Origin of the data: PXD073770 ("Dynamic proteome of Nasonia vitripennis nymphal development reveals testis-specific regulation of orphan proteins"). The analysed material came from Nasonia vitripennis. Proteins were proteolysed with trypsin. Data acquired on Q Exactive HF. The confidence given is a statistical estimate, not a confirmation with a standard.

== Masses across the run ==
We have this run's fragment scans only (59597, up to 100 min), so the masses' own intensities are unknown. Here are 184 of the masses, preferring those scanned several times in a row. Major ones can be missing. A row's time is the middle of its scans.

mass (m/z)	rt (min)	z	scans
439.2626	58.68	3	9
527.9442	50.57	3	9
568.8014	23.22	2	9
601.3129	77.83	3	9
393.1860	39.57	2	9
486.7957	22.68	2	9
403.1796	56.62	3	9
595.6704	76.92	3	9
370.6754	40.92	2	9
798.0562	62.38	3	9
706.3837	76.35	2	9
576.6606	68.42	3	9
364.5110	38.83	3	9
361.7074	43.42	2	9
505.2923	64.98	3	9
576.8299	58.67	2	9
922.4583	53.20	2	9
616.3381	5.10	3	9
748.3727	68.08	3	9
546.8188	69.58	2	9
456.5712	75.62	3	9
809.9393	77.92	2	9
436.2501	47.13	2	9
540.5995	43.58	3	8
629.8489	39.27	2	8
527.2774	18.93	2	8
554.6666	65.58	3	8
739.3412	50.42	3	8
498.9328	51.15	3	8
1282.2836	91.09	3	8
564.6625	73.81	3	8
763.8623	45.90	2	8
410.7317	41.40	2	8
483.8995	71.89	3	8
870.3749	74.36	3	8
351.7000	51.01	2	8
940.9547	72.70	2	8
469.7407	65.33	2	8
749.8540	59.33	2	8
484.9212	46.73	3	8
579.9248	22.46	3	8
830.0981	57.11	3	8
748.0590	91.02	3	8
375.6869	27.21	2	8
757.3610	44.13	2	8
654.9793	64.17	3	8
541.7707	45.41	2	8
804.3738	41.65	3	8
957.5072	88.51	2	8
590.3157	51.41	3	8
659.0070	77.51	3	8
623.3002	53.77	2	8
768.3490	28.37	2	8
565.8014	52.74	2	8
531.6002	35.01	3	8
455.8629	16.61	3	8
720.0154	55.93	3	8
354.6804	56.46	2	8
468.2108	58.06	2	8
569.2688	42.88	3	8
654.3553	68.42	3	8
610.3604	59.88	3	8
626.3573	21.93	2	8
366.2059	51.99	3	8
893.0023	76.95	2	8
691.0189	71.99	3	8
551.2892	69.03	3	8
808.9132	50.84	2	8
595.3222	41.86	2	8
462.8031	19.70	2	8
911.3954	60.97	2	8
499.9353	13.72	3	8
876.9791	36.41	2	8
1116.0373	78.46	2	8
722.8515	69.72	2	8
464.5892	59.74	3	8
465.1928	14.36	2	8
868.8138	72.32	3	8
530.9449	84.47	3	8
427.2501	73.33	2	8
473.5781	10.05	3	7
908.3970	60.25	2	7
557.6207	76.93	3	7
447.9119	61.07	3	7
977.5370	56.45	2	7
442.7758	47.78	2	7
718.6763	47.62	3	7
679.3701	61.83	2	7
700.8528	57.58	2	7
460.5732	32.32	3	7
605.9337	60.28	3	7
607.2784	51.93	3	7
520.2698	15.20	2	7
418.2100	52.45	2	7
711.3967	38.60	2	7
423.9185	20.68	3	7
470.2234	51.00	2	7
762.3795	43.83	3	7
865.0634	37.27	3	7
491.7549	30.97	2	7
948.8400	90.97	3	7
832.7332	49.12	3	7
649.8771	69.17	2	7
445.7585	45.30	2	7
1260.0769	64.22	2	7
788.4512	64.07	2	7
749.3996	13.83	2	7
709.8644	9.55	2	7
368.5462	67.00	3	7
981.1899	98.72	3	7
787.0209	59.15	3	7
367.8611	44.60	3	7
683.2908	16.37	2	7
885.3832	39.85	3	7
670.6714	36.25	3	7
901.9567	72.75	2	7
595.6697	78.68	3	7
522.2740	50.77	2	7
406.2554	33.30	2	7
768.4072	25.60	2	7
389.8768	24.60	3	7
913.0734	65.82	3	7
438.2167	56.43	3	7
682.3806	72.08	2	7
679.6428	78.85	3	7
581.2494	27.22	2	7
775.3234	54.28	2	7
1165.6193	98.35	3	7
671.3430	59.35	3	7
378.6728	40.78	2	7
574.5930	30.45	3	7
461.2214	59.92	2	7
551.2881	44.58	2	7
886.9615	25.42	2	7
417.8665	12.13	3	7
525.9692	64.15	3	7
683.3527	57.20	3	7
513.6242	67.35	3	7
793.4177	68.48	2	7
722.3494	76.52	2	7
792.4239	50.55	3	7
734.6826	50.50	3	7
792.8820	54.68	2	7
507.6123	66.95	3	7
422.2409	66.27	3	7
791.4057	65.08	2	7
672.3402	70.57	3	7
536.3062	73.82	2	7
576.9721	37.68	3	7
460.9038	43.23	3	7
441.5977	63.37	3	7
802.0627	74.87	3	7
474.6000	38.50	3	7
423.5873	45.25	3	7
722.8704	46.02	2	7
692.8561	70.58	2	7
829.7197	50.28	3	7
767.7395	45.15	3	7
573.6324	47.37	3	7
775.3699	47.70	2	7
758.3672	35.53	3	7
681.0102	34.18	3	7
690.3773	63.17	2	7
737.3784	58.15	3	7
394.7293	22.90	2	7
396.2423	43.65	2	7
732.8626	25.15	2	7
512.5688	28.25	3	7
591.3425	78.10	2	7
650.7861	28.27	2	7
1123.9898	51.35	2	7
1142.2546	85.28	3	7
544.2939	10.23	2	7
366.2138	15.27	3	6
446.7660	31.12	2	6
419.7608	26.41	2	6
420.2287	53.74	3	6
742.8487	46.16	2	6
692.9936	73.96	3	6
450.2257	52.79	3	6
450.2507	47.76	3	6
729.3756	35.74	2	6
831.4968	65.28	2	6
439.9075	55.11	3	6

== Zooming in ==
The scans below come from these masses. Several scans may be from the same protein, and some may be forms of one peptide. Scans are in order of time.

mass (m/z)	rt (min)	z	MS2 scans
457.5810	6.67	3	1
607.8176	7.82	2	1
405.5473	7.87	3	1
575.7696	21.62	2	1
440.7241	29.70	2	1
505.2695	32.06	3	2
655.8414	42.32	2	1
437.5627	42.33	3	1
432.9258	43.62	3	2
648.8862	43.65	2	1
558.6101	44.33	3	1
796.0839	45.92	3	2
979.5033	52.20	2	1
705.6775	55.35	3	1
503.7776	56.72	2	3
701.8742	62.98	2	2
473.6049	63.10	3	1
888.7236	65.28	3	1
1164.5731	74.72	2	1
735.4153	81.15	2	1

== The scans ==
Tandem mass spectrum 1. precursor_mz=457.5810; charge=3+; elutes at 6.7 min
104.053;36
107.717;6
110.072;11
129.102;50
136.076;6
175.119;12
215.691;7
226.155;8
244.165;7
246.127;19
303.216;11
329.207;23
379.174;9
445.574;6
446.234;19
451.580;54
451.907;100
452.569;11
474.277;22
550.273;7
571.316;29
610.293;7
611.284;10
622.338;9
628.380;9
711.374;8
Shortlist:
1. QTGHYRPVEKR (0.99)
Peak assignments: 110.072 Imm-H, 136.076 Imm-Y, 175.119 y1, 303.216 y2, 451.580 prec-18^3, 451.907 prec-17^3, 474.277 y7^2, 571.316 y9^2, 628.380 y5

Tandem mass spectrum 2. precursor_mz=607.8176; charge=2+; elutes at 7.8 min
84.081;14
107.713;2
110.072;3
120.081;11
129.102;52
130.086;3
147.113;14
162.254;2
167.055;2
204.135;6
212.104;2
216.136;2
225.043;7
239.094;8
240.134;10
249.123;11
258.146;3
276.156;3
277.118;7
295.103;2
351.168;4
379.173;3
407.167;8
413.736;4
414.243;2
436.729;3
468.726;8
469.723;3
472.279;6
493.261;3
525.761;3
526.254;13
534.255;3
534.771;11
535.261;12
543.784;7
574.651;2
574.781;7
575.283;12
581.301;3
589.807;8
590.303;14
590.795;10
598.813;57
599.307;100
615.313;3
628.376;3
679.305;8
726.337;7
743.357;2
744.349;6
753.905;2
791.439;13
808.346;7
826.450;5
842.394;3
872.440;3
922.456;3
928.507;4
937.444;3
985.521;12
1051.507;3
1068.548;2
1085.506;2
Relative to scan 1, this peptide measures about 156.10 Da lighter. Shifted by that mass, divided by the ion's charge: scan 1's y2 to 147.113 (y1 here), y5 to 472.279 (y4 here), y9^2 to 493.261 (y8^2 here).
Shortlist:
1. QTGHYRPVEK (0.99)
Peak assignments: 84.081 Imm-K-17, 110.072 Imm-H, 129.102 y1-18, 130.086 y1-17, 147.113 y1, 212.104 b2-18, 258.146 y2-18, 276.156 y2, 407.167 b4-17, 472.279 y4, 493.261 y8^2, 525.761 b9-18^2, 526.254 b9-17^2, 534.771 b9^2, 543.784 y9^2, 598.813 prec-18^2, 599.307 prec-17^2, 628.376 y5, 726.337 b6-17, 743.357 b6, 791.439 y6, 922.456 b8-17, 928.507 y7, 985.521 y8, 1051.507 b9-17, 1068.548 y9-18
Likely interfering peptide: FEKEAQEM(+15.99)GK, 2+, precursor 606.78. Ions: 204.135 y2, 277.118 b2, 351.168 y3, 534.255 b4, 679.305 y6, 808.346 y7

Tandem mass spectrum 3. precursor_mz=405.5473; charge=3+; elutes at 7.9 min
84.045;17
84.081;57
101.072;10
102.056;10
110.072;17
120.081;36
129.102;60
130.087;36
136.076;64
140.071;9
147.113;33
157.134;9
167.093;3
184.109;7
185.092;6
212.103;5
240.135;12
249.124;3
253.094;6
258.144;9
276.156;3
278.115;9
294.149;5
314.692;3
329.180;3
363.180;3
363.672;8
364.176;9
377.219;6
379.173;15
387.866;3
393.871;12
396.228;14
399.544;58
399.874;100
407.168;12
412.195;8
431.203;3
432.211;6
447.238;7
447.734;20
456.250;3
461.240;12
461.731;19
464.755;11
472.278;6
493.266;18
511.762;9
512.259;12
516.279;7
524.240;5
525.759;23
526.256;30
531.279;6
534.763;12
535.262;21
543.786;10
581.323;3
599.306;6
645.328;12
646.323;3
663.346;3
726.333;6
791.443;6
Same neutral mass as scan 2, in a different charge state and at about the same time. Recurring here: scan 2's b9^2, y1, y2, y4, y6, y8^2 and y9^2.
Shortlist:
1. QTGHYRPVEK (0.99)
Peak assignments: 84.045 Imm-E-18, 84.081 Imm-K-17, 101.072 a1, 102.056 Imm-E, 110.072 Imm-H, 129.102 y1-18, 130.087 y1-17, 136.076 Imm-Y, 147.113 y1, 212.103 b2-18, 258.144 y2-18, 276.156 y2, 314.692 y5^2, 329.180 y8^3, 363.180 b6-18^2, 363.672 b6-17^2, 396.228 y6^2, 399.544 prec-18^3, 399.874 prec-17^3, 407.168 b4-17, 412.195 b7-17^2, 461.240 b8-18^2, 461.731 b8-17^2, 464.755 y7^2, 472.278 y4, 493.266 y8^2, 525.759 b9-18^2, 526.256 b9-17^2, 534.763 b9^2, 543.786 y9^2, 726.333 b6-17, 791.443 y6

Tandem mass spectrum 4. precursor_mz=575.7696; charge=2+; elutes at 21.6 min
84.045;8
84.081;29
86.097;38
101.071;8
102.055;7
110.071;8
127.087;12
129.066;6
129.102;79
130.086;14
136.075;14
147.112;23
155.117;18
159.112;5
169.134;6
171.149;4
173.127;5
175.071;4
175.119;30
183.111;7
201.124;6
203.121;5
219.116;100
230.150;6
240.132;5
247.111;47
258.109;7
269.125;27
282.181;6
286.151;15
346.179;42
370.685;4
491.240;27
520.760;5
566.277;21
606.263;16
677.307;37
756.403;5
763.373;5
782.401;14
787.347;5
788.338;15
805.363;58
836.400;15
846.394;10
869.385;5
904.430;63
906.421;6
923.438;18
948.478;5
Shortlist:
1. M(+15.99)VVQADGQMR (0.99)
Peak assignments: 84.045 Imm-Q-17, 101.071 Imm-Q, 175.119 y1, 183.111 b2-64, 219.116 a2, 247.111 b2, 282.181 b3-64, 346.179 b3, 491.240 y4, 606.263 y5, 677.307 y6, 787.347 y7-18, 788.338 y7-17, 805.363 y7, 904.430 y8

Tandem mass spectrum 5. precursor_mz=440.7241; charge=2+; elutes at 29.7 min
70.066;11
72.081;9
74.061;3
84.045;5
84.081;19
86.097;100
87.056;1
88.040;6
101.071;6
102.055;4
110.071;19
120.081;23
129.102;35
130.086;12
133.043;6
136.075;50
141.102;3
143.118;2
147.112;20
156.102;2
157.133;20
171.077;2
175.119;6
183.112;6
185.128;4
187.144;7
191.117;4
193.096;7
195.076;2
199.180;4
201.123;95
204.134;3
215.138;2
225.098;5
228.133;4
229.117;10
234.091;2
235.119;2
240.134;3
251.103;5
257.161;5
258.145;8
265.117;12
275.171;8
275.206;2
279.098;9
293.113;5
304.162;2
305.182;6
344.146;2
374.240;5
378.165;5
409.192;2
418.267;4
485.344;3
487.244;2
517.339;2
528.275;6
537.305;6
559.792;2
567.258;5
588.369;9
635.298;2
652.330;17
Shortlist:
1. DIDYVQK (0.99)
Peak assignments: 72.081 Imm-V, 84.045 Imm-Q-17, 84.081 Imm-K-17, 86.097 Imm-L/I, 88.040 a1, 101.071 Imm-Q, 129.102 y1-18, 130.086 y1-17, 136.075 Imm-Y, 147.112 y1, 201.123 a2, 228.133 internal VQ, 229.117 b2, 251.103 internal DY-28, 257.161 y2-18, 258.145 y2-17, 275.171 y2, 279.098 internal DY, 344.146 b3, 374.240 y3, 378.165 internal DYV, 537.305 y4, 635.298 y5-17, 652.330 y5

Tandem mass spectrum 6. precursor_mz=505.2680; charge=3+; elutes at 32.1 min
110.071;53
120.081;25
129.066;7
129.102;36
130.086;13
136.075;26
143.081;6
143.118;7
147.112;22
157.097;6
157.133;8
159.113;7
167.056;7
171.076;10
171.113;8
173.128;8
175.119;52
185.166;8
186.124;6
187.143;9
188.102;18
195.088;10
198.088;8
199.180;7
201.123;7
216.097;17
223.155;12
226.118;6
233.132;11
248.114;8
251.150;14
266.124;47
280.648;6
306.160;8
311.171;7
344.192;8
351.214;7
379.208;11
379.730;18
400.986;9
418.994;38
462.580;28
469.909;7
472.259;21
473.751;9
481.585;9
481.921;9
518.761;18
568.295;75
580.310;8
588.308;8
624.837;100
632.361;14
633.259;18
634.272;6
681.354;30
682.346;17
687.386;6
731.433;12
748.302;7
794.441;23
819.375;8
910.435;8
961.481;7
Shortlist:
1. AGHLVTVFERNDR (0.99)
Peak assignments: 110.071 Imm-H, 120.081 Imm-F, 129.066 b2, 175.119 y1, 248.114 b3-18, 266.124 b3, 280.648 y4^2, 351.214 a4, 379.208 b4, 462.580 y11^3, 481.585 y12^3, 481.921 y12^3 iso1, 518.761 y8^2, 568.295 y9^2, 624.837 y10^2, 819.375 y6-17

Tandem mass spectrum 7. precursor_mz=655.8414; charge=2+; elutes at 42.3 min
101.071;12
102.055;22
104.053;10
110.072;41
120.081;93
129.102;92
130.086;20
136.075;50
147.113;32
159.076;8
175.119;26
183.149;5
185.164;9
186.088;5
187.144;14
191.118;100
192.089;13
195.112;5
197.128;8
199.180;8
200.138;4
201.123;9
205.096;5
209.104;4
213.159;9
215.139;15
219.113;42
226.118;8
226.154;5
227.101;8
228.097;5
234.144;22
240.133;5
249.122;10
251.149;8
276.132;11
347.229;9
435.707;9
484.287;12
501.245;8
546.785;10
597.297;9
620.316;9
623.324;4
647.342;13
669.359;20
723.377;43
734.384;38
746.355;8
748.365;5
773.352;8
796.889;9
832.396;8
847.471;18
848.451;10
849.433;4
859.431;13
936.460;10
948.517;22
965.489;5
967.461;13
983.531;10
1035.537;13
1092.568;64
Shortlist:
1. AFGSTLSYHISK (0.99)
Peak assignments: 110.072 Imm-H, 120.081 Imm-F, 129.102 y1-18, 130.086 y1-17, 136.075 Imm-Y, 147.113 y1, 187.144 internal TL-28, 191.118 a2, 197.128 internal TL-18, 201.123 internal LS, 205.096 internal FG, 215.139 internal TL, 219.113 b2, 234.144 y2, 251.149 internal HI, 276.132 b3, 347.229 y3, 484.287 y4, 501.245 internal LSYH, 546.785 y10^2, 620.316 y11^2, 647.342 y5, 734.384 y6, 847.471 y7, 948.517 y8, 1035.537 y9, 1092.568 y10

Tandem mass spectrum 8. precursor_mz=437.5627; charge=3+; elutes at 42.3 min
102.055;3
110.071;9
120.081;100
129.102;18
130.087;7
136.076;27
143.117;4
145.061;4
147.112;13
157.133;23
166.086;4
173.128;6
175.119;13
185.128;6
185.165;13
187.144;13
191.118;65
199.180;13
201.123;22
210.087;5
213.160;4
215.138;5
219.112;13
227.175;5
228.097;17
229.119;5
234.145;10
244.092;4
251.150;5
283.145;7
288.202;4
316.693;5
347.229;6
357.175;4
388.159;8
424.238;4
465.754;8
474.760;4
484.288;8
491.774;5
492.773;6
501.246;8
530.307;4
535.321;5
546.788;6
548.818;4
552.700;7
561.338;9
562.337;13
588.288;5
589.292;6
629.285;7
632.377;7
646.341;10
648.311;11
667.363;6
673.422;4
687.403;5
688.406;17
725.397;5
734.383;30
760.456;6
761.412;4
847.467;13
The same neutral mass as scan 7, in a different charge state and at about the same time. Recurring here: scan 7's b2, y1, y2, y3, y4, y6, y7 and y10^2.
Shortlist:
1. AFGSTLSYHISK (0.99)
Peak assignments: 110.071 Imm-H, 120.081 Imm-F, 129.102 y1-18, 130.087 y1-17, 136.076 Imm-Y, 145.061 internal GS, 147.112 y1, 173.128 internal LS-28, 187.144 internal TL-28, 191.118 a2, 201.123 internal LS, 215.138 internal TL, 219.112 b2, 234.145 y2, 251.150 internal HI, 347.229 y3, 388.159 internal SYH, 424.238 y7^2, 465.754 y8-18^2, 474.760 y8^2, 484.288 y4, 501.246 internal LSYH, 546.788 y10^2, 734.383 y6, 847.467 y7

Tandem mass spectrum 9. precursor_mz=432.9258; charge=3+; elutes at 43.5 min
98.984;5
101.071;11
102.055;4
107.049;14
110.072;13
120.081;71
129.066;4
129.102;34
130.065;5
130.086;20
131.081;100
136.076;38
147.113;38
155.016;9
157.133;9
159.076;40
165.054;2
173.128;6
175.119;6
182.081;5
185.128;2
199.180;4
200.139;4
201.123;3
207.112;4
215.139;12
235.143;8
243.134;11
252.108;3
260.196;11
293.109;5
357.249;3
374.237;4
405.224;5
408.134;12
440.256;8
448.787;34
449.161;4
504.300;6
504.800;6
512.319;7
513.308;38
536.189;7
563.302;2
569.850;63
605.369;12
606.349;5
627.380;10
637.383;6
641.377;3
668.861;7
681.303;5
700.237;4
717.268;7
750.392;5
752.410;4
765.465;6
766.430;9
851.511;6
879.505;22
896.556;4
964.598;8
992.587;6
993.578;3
Shortlist:
1. SALELRPGVNIK (0.99)
Peak assignments: 102.055 Imm-E, 129.102 y1-18, 130.086 y1-17, 131.081 a2, 147.113 y1, 157.133 internal AL-28, 159.076 b2, 185.128 internal AL, 215.139 internal LE-28, 243.134 internal LE, 260.196 y2, 374.237 y3, 448.787 y8^2, 504.300 y9-18^2, 504.800 y9-17^2, 512.319 internal LELR, 513.308 y9^2, 569.850 y10^2, 605.369 y11^2, 627.380 y6

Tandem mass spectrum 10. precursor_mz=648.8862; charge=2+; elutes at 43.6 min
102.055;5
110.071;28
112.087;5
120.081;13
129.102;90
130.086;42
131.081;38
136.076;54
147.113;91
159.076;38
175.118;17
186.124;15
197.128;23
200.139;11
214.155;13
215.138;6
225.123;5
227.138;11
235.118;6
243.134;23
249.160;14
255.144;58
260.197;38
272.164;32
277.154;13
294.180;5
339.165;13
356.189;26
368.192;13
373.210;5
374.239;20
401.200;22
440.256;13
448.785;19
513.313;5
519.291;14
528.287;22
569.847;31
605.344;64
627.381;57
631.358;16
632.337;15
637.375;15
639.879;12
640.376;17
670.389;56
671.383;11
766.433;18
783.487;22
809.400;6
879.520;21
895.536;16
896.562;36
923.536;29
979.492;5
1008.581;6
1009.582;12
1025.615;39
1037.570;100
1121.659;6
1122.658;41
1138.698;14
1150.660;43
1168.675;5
Same neutral mass as scan 9, in a different charge state and at about the same time. Shared peaks include that scan's b2, y1, y2, y3, y6, y8^2, y9^2 and y10^2.
Shortlist:
1. SALELRPGVNIK (0.99)
Peak assignments: 102.055 Imm-E, 112.087 Imm-R-17, 129.102 y1-18, 130.086 y1-17, 131.081 a2, 147.113 y1, 159.076 b2, 215.138 internal LE-28, 225.123 internal LE-18, 243.134 internal LE, 260.197 y2, 272.164 b3, 368.192 internal PGVN, 373.210 a4, 374.239 y3, 401.200 b4, 448.785 y8^2, 513.313 y9^2, 519.291 b10^2, 569.847 y10^2, 627.381 y6, 639.879 prec-18^2, 640.376 prec-17^2, 670.389 b6, 783.487 y7, 895.536 a9, 896.562 y8, 923.536 b9, 1008.581 y9-17, 1009.582 a10, 1025.615 y9, 1037.570 b10, 1121.659 y10-17, 1122.658 a11, 1138.698 y10, 1150.660 b11

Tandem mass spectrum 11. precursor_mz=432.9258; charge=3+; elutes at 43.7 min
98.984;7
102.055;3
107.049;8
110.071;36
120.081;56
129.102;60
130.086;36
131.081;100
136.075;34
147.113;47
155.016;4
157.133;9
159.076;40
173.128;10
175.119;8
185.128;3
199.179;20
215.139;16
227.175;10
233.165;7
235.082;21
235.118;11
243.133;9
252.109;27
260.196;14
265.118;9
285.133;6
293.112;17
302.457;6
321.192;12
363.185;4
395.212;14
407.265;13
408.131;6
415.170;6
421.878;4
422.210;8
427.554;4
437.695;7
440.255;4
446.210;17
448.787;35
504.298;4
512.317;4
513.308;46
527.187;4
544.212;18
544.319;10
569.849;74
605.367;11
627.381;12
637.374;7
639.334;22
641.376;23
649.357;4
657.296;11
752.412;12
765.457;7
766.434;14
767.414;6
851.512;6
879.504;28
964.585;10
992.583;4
The same precursor as scan 9 and at about the same time. Recurring here: scan 9's b2, y1, y2, y6, y8^2, y9^2, y10^2 and y11^2.
Shortlist:
1. SALELRPGVNIK (0.99)
Peak assignments: 102.055 Imm-E, 129.102 y1-18, 130.086 y1-17, 131.081 a2, 147.113 y1, 159.076 b2, 260.196 y2, 448.787 y8^2, 504.298 y9-18^2, 512.317 internal LELR, 513.308 y9^2, 569.849 y10^2, 605.367 y11^2, 627.381 y6
Likely interfering peptide: NHYELPHFIK, 3+, precursor 433.23. Ions: 252.109 b2, 407.265 y3, 415.170 b3, 544.212 b4, 544.319 y4, 641.376 y5, 657.296 b5

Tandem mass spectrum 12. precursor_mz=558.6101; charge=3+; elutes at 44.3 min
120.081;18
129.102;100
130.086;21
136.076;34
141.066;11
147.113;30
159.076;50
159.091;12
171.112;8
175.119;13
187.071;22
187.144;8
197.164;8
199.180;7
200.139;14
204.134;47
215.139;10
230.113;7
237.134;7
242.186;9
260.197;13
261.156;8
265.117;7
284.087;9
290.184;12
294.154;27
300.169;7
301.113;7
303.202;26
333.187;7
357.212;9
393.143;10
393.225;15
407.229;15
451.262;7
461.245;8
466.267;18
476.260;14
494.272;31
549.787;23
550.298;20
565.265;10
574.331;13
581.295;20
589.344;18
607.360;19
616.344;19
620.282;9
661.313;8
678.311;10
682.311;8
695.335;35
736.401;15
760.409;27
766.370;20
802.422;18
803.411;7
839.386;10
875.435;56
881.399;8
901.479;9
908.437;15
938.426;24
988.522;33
Shortlist:
1. GVHVTLEGDANDYVGK (0.99)
Peak assignments: 129.102 a2, 130.086 y1-17, 136.076 Imm-Y, 147.113 y1, 159.076 internal EG-28, 187.071 internal EG, 187.144 internal TL-28, 204.134 y2, 215.139 internal TL, 237.134 internal VH, 294.154 b3, 301.113 internal DAN, 303.202 y3, 393.143 internal NDY, 393.225 b4, 466.267 y4, 476.260 b5-18, 494.272 b5, 581.295 y5, 589.344 b6-18, 607.360 b6, 678.311 y6-17, 682.311 y13-17^2, 695.335 y6, 736.401 b7, 766.370 y7, 881.399 y8, 908.437 b9, 938.426 y9
Likely interfering peptide: KLDWLQGTR, 2+, precursor 558.81. Ions: 175.119 y1, 242.186 b2, 333.187 y3, 357.212 b3, 461.245 y4, 574.331 y5, 760.409 y6, 875.435 y7, 988.522 y8

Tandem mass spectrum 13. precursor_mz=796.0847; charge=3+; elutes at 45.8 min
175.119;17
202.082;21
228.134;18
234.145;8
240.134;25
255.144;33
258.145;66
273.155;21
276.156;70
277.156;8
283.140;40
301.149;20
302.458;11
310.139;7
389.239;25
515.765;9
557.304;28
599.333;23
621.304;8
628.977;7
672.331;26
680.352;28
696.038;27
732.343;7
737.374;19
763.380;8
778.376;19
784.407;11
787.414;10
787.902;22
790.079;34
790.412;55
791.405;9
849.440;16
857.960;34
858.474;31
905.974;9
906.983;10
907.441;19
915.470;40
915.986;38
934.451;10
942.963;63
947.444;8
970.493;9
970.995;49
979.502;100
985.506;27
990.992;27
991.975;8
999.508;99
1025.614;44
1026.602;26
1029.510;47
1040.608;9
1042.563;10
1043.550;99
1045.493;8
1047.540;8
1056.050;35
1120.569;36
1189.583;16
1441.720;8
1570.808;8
Shortlist:
1. GGSVKQDFQLEQRPENALIEK (0.99)
Peak assignments: 202.082 b3, 258.145 y2-18, 273.155 a4, 276.156 y2, 283.140 b4-18, 301.149 b4, 389.239 y3, 557.304 b6, 599.333 y10^2, 672.331 b7, 737.374 b13^2, 790.079 prec-18^3, 790.412 prec-17^3, 849.440 y14-17^2, 857.960 y14^2, 907.441 b16^2, 915.470 y15^2, 934.451 b17-17^2, 942.963 b17^2, 970.493 y16-18^2, 970.995 y16-17^2, 979.502 y16^2, 990.992 b18-17^2, 999.508 b18^2, 1043.550 y17^2, 1047.540 b19-17^2, 1056.050 b19^2, 1120.569 b20^2, 1189.583 b11, 1570.808 b14

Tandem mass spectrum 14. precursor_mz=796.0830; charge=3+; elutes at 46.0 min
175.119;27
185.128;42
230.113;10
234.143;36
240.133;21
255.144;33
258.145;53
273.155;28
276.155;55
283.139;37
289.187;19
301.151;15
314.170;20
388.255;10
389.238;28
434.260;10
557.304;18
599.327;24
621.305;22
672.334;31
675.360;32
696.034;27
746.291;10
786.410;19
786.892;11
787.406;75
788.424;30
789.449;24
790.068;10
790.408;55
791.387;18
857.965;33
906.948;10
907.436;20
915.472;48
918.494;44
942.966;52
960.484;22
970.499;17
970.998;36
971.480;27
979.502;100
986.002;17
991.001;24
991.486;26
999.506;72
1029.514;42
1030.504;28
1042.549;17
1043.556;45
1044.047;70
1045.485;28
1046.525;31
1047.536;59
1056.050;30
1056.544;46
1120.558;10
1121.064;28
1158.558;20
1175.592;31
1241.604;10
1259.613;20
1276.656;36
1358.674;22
The same precursor as scan 13 and at about the same time. Recurring here: scan 13's b20^2, y2, y3, y10^2, y14^2, y15^2, y16^2 and y17^2.
Shortlist:
1. GGSVKQDFQLEQRPENALIEK (0.99)
Peak assignments: 185.128 internal AL, 258.145 y2-18, 273.155 a4, 276.155 y2, 283.139 b4-18, 301.151 b4, 389.238 y3, 557.304 b6, 599.327 y10^2, 672.334 b7, 790.068 prec-18^3, 790.408 prec-17^3, 857.965 y14^2, 906.948 y15-17^2, 907.436 b16^2, 915.472 y15^2, 942.966 b17^2, 970.499 y16-18^2, 970.998 y16-17^2, 979.502 y16^2, 991.001 b18-17^2, 999.506 b18^2, 1042.549 b10-18, 1043.556 y17^2, 1047.536 b19-17^2, 1056.050 b19^2, 1056.544 b19^2 iso1, 1120.558 b20^2

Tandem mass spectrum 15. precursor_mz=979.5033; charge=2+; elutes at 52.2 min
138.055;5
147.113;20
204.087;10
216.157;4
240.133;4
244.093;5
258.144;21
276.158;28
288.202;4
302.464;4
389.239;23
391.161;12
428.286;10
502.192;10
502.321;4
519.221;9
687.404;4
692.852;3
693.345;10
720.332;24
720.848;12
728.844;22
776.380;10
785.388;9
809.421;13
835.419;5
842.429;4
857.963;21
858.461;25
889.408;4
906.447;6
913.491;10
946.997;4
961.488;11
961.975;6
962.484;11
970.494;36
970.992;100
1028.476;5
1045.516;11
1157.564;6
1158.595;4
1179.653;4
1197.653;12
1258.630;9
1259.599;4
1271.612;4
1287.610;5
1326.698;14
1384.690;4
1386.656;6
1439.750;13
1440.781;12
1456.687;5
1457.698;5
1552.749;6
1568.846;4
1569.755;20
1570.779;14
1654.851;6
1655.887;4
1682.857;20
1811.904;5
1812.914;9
Compared with scan 14, this peptide measures about 428.24 Da lighter. Recurring here: scan 14's y2, y3 and y14^2. Moved by the same mass, divided by the ion's charge: that scan's b7 to 244.093 (b2 here), b17^2 to 728.844 (b12^2 here), b18^2 to 785.388 (b13^2 here), b20^2 to 906.447 (b15^2 here).
Shortlist:
1. QDFQLEQRPENALIEK (0.99)
Peak assignments: 147.113 y1, 244.093 b2, 258.144 y2-18, 276.158 y2, 389.239 y3, 391.161 b3, 502.192 b4-17, 502.321 y4, 519.221 b4, 687.404 y6, 720.332 b12-17^2, 728.844 b12^2, 776.380 b13-18^2, 785.388 b13^2, 857.963 y14^2, 858.461 y14^2 iso1, 889.408 b7, 906.447 b15^2, 913.491 y8, 970.494 prec-18^2, 970.992 prec-17^2, 1028.476 b8-17, 1045.516 b8, 1179.653 y10-18, 1197.653 y10, 1271.612 b10, 1326.698 y11, 1456.687 b12, 1457.698 b12 iso1, 1552.749 b13-17, 1569.755 b13, 1654.851 a14, 1682.857 b14, 1811.904 b15, 1812.914 y15-17

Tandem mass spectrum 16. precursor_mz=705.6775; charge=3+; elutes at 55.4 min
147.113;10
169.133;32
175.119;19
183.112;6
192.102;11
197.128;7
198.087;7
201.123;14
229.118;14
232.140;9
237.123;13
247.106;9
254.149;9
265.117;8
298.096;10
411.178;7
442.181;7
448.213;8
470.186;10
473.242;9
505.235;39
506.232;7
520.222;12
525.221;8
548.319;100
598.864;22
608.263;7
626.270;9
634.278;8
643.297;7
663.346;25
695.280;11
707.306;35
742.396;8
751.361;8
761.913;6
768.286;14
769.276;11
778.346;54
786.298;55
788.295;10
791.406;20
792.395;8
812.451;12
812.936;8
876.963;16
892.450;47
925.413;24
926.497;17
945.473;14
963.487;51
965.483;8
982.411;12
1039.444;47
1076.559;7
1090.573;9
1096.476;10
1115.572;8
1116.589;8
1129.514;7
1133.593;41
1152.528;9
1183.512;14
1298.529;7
Shortlist:
1. C(+57.02)HLNTC(+57.02)PVGIATQDPYLR (0.99)
Peak assignments: 169.133 internal PV-28, 175.119 y1, 197.128 internal PV, 254.149 internal PVG, 298.096 b2, 411.178 b3, 442.181 b7^2, 473.242 y8-18^2, 520.222 b9^2, 525.221 b4, 548.319 y4, 608.263 b5-18, 626.270 b5, 663.346 y5, 768.286 b6-18, 769.276 b6-17, 786.298 b6, 791.406 y6, 892.450 y7, 945.473 y8-18, 963.487 y8, 1039.444 b9, 1115.572 y10-18, 1133.593 y10, 1152.528 b10

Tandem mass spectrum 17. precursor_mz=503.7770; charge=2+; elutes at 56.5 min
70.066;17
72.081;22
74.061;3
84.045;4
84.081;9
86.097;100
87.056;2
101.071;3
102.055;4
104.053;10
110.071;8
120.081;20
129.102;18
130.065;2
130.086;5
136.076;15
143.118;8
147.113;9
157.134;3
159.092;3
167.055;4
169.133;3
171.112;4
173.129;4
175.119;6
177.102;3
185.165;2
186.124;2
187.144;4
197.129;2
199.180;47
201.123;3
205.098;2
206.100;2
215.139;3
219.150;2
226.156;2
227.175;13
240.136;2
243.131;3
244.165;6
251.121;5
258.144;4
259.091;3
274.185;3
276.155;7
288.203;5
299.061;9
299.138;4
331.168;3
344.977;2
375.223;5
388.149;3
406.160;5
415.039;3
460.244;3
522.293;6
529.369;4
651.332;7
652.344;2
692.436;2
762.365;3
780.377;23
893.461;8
Shortlist:
1. LLEEFVEK (0.99)
Peak assignments: 72.081 Imm-V, 84.045 Imm-E-18, 84.081 Imm-K-17, 86.097 Imm-L/I, 102.055 Imm-E, 120.081 Imm-F, 129.102 y1-18, 130.086 y1-17, 147.113 y1, 199.180 a2, 215.139 internal LE-28, 227.175 b2, 243.131 internal LE, 258.144 y2-18, 259.091 internal EE, 276.155 y2, 375.223 y3, 388.149 internal EEF-18, 406.160 internal EEF, 522.293 y4, 651.332 y5, 762.365 y6-18, 780.377 y6, 893.461 y7

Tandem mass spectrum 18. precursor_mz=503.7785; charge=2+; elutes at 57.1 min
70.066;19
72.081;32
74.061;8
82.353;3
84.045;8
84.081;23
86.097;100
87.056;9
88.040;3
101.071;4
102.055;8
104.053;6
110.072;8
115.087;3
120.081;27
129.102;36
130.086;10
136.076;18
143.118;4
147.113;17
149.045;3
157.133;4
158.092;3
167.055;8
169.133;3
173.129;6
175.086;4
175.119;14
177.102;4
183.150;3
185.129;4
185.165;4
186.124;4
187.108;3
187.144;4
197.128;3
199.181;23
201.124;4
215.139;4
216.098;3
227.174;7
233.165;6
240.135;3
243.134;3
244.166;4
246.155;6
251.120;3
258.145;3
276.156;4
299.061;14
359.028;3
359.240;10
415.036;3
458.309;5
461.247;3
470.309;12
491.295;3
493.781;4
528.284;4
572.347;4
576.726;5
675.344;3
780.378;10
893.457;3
Same precursor as scan 17. The peaks in common include that scan's b2, y1, y2, y6 and y7.
Shortlist:
1. LLEEFVEK (0.98)
Peak assignments: 72.081 Imm-V, 84.045 Imm-E-18, 84.081 Imm-K-17, 86.097 Imm-L/I, 102.055 Imm-E, 120.081 Imm-F, 129.102 y1-18, 130.086 y1-17, 147.113 y1, 199.181 a2, 215.139 internal LE-28, 227.174 b2, 243.134 internal LE, 258.145 y2-18, 276.156 y2, 780.378 y6, 893.457 y7

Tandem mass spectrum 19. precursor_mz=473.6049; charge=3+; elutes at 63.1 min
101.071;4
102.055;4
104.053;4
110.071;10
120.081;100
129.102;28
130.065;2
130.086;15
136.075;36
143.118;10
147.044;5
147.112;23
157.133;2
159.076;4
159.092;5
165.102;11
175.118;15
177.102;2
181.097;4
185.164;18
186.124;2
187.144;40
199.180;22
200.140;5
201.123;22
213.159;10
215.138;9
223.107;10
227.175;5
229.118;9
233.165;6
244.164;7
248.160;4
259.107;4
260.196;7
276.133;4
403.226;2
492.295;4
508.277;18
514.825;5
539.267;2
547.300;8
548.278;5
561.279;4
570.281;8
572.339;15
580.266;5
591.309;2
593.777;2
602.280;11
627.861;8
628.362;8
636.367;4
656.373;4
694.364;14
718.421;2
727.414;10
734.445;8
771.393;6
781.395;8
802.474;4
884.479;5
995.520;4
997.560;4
Shortlist:
1. FQDLIGRTDLLK (0.99)
Peak assignments: 101.071 Imm-Q, 120.081 Imm-F, 129.102 y1-18, 130.086 y1-17, 147.112 y1, 187.144 y3^2, 259.107 b2-17, 260.196 y2, 276.133 b2, 514.825 y9^2, 572.339 y10^2, 636.367 y11^2, 802.474 y7

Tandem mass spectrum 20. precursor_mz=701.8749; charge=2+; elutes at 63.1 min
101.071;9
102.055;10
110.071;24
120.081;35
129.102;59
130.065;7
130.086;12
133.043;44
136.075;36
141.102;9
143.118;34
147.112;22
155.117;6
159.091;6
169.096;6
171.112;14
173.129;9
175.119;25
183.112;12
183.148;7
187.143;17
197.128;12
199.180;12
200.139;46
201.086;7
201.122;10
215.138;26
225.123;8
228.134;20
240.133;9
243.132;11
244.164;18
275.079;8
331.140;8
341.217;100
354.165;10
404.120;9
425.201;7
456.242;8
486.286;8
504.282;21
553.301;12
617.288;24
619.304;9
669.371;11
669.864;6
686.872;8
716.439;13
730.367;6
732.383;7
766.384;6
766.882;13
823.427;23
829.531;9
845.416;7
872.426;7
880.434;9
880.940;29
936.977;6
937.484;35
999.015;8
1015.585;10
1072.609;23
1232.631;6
Shortlist:
1. GLC(+57.02)GGEIVIYPPK (0.99)
Peak assignments: 102.055 Imm-E, 129.102 y1-18, 130.086 y1-17, 133.043 Imm-C(cam), 136.075 Imm-Y, 143.118 a2, 147.112 y1, 171.112 b2, 244.164 y2, 275.079 internal C(+57.02)GG, 331.140 b3, 341.217 y3, 404.120 internal C(+57.02)GGE, 504.282 y4, 716.439 y6, 829.531 y7, 1015.585 y9, 1072.609 y10, 1232.631 y11

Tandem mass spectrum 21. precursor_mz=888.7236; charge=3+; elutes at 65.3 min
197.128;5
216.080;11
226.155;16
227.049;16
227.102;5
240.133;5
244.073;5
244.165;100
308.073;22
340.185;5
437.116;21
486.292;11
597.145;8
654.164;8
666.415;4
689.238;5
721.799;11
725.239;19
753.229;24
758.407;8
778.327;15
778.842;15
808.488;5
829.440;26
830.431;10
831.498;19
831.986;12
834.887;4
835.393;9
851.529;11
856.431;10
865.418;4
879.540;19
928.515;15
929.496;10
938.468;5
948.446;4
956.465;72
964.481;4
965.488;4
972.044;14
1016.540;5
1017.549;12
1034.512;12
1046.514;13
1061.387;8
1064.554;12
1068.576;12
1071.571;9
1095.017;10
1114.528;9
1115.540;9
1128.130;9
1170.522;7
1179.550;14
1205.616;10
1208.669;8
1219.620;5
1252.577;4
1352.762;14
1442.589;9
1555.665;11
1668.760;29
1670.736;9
Shortlist:
1. C(+57.02)M(+15.99)EC(+57.02)GVPFC(+57.02)QSSHGC(+57.02)PLGNIIPK (0.90)
Peak assignments: 226.155 y2-18, 244.073 b2-64, 244.165 y2, 308.073 b2, 437.116 b3, 597.145 b4, 654.164 b5, 689.238 b6-64, 725.239 a6, 753.229 b6, 851.529 y8, 956.465 y17^2, 1034.512 y19^2, 1068.576 y10, 1114.528 y20^2, 1170.522 y21-17^2, 1252.577 y22^2

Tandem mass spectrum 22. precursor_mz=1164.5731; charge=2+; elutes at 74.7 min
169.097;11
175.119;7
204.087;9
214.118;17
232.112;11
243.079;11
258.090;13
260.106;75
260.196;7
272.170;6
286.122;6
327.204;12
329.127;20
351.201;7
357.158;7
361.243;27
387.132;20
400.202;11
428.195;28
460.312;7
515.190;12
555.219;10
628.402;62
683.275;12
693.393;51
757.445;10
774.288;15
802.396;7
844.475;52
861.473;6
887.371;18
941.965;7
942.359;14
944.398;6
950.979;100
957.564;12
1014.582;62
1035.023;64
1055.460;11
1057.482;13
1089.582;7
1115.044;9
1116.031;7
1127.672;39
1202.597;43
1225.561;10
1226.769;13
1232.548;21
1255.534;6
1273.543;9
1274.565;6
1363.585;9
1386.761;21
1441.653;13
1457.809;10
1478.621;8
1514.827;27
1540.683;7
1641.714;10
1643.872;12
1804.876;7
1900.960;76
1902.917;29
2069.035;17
Shortlist:
1. VC(+57.02)PAPC(+57.02)EGAC(+57.02)VLGISEPAVTIK (0.99)
Peak assignments: 169.097 internal PA, 232.112 a2, 258.090 internal C(+57.02)P, 260.106 b2, 260.196 y2, 329.127 internal C(+57.02)PA, 357.158 b3, 361.243 y3, 387.132 internal PC(+57.02)E, 400.202 a4, 428.195 b4, 460.312 y4, 515.190 internal PC(+57.02)EGA, 555.219 internal PAPC(+57.02)E, 628.402 y6, 757.445 y7, 844.475 y8, 941.965 y18-18^2, 950.979 y18^2, 957.564 y9, 1014.582 y10, 1035.023 y20^2, 1115.044 y21^2, 1127.672 y11, 1386.761 y13, 1457.809 y14, 1514.827 y15, 1643.872 y16, 1900.960 y18, 2069.035 y20

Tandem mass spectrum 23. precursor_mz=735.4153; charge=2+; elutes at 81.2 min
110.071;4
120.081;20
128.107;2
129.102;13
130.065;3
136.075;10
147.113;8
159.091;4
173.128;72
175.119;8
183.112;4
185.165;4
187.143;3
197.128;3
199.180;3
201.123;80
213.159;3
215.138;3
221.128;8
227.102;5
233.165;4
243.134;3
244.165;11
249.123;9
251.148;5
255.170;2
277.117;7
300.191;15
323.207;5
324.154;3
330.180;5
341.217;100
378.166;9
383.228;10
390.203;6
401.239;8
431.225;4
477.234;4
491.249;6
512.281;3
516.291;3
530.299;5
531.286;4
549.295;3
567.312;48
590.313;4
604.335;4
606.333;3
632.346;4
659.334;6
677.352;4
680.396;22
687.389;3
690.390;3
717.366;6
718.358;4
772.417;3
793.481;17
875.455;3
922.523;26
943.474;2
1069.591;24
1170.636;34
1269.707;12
Shortlist:
1. SIVTFEILPEPPK (0.99)
Peak assignments: 120.081 Imm-F, 129.102 y1-18, 147.113 y1, 173.128 a2, 183.112 b2-18, 185.165 internal IV-28, 201.123 b2, 213.159 internal IV, 215.138 internal EI-28, 221.128 internal TF-28, 227.102 internal PE, 243.134 internal EI, 244.165 y2, 249.123 internal TF, 277.117 internal FE, 300.191 b3, 323.207 y3-18, 324.154 internal PEP, 341.217 y3, 378.166 internal TFE, 383.228 b4-18, 390.203 internal FEI, 401.239 b4, 477.234 internal VTFE, 491.249 internal TFEI, 530.299 b5-18, 567.312 y5, 659.334 b6-18, 677.352 b6, 680.396 y6, 772.417 b7-18, 793.481 y7, 922.523 y8, 1069.591 y9, 1170.636 y10, 1269.707 y11

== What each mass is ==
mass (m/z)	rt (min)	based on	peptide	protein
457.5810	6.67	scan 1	QTGHYRPVEKR	glutamate synthase (NADH) (A0A7M7QRP9)
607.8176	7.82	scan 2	QTGHYRPVEK	glutamate synthase (NADH) (A0A7M7QRP9)
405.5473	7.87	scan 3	QTGHYRPVEK	glutamate synthase (NADH) (A0A7M7QRP9)
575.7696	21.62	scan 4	M(+15.99)VVQADGQMR	glutamate synthase (NADH) (A0A7M7QRP9)
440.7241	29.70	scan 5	DIDYVQK	glutamate synthase (NADH) (A0A7M7QRP9)
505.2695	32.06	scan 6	AGHLVTVFERNDR	glutamate synthase (NADH) (A0A7M7QRP9)
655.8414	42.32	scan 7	AFGSTLSYHISK	glutamate synthase (NADH) (A0A7M7QRP9)
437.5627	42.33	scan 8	AFGSTLSYHISK	glutamate synthase (NADH) (A0A7M7QRP9)
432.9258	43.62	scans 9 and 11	SALELRPGVNIK	glutamate synthase (NADH) (A0A7M7QRP9)
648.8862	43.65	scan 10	SALELRPGVNIK	glutamate synthase (NADH) (A0A7M7QRP9)
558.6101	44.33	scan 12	GVHVTLEGDANDYVGK	glutamate synthase (NADH) (A0A7M7QRP9)
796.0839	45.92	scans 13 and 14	GGSVKQDFQLEQRPENALIEK	glutamate synthase (NADH) (A0A7M7QRP9)
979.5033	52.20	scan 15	QDFQLEQRPENALIEK	glutamate synthase (NADH) (A0A7M7QRP9)
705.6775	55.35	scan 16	C(+57.02)HLNTC(+57.02)PVGIATQDPYLR	glutamate synthase (NADH) (A0A7M7QRP9)
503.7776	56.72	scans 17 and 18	LLEEFVEK	glutamate synthase (NADH) (A0A7M7QRP9)
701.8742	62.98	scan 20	GLC(+57.02)GGEIVIYPPK	glutamate synthase (NADH) (A0A7M7QRP9)
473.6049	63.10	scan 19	FQDLIGRTDLLK	glutamate synthase (NADH) (A0A7M7QRP9)
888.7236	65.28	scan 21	C(+57.02)M(+15.99)EC(+57.02)GVPFC(+57.02)QSSHGC(+57.02)PLGNIIPK	glutamate synthase (NADH) (A0A7M7QRP9)
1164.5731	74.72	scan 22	VC(+57.02)PAPC(+57.02)EGAC(+57.02)VLGISEPAVTIK	glutamate synthase (NADH) (A0A7M7QRP9)
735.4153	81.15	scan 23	SIVTFEILPEPPK	glutamate synthase (NADH) (A0A7M7QRP9)

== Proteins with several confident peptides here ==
- Scans 1, 2, 3, 4, 5, 6, 7, 8, 9, 10, 11, 12, 13, 14, 15, 16, 17, 18, 19, 20, 21, 22 and 23: 17 peptides of glutamate synthase (NADH) (A0A7M7QRP9). These scans cover residues 1118-1127, 1161-1178, 1211-1222, 1243-1275, 1299-1310, 1341-1369, 1478-1492, 1587-1597, 1621-1643, 1673-1694, 1742-1754 and 1886-1898 of its 2075 residues.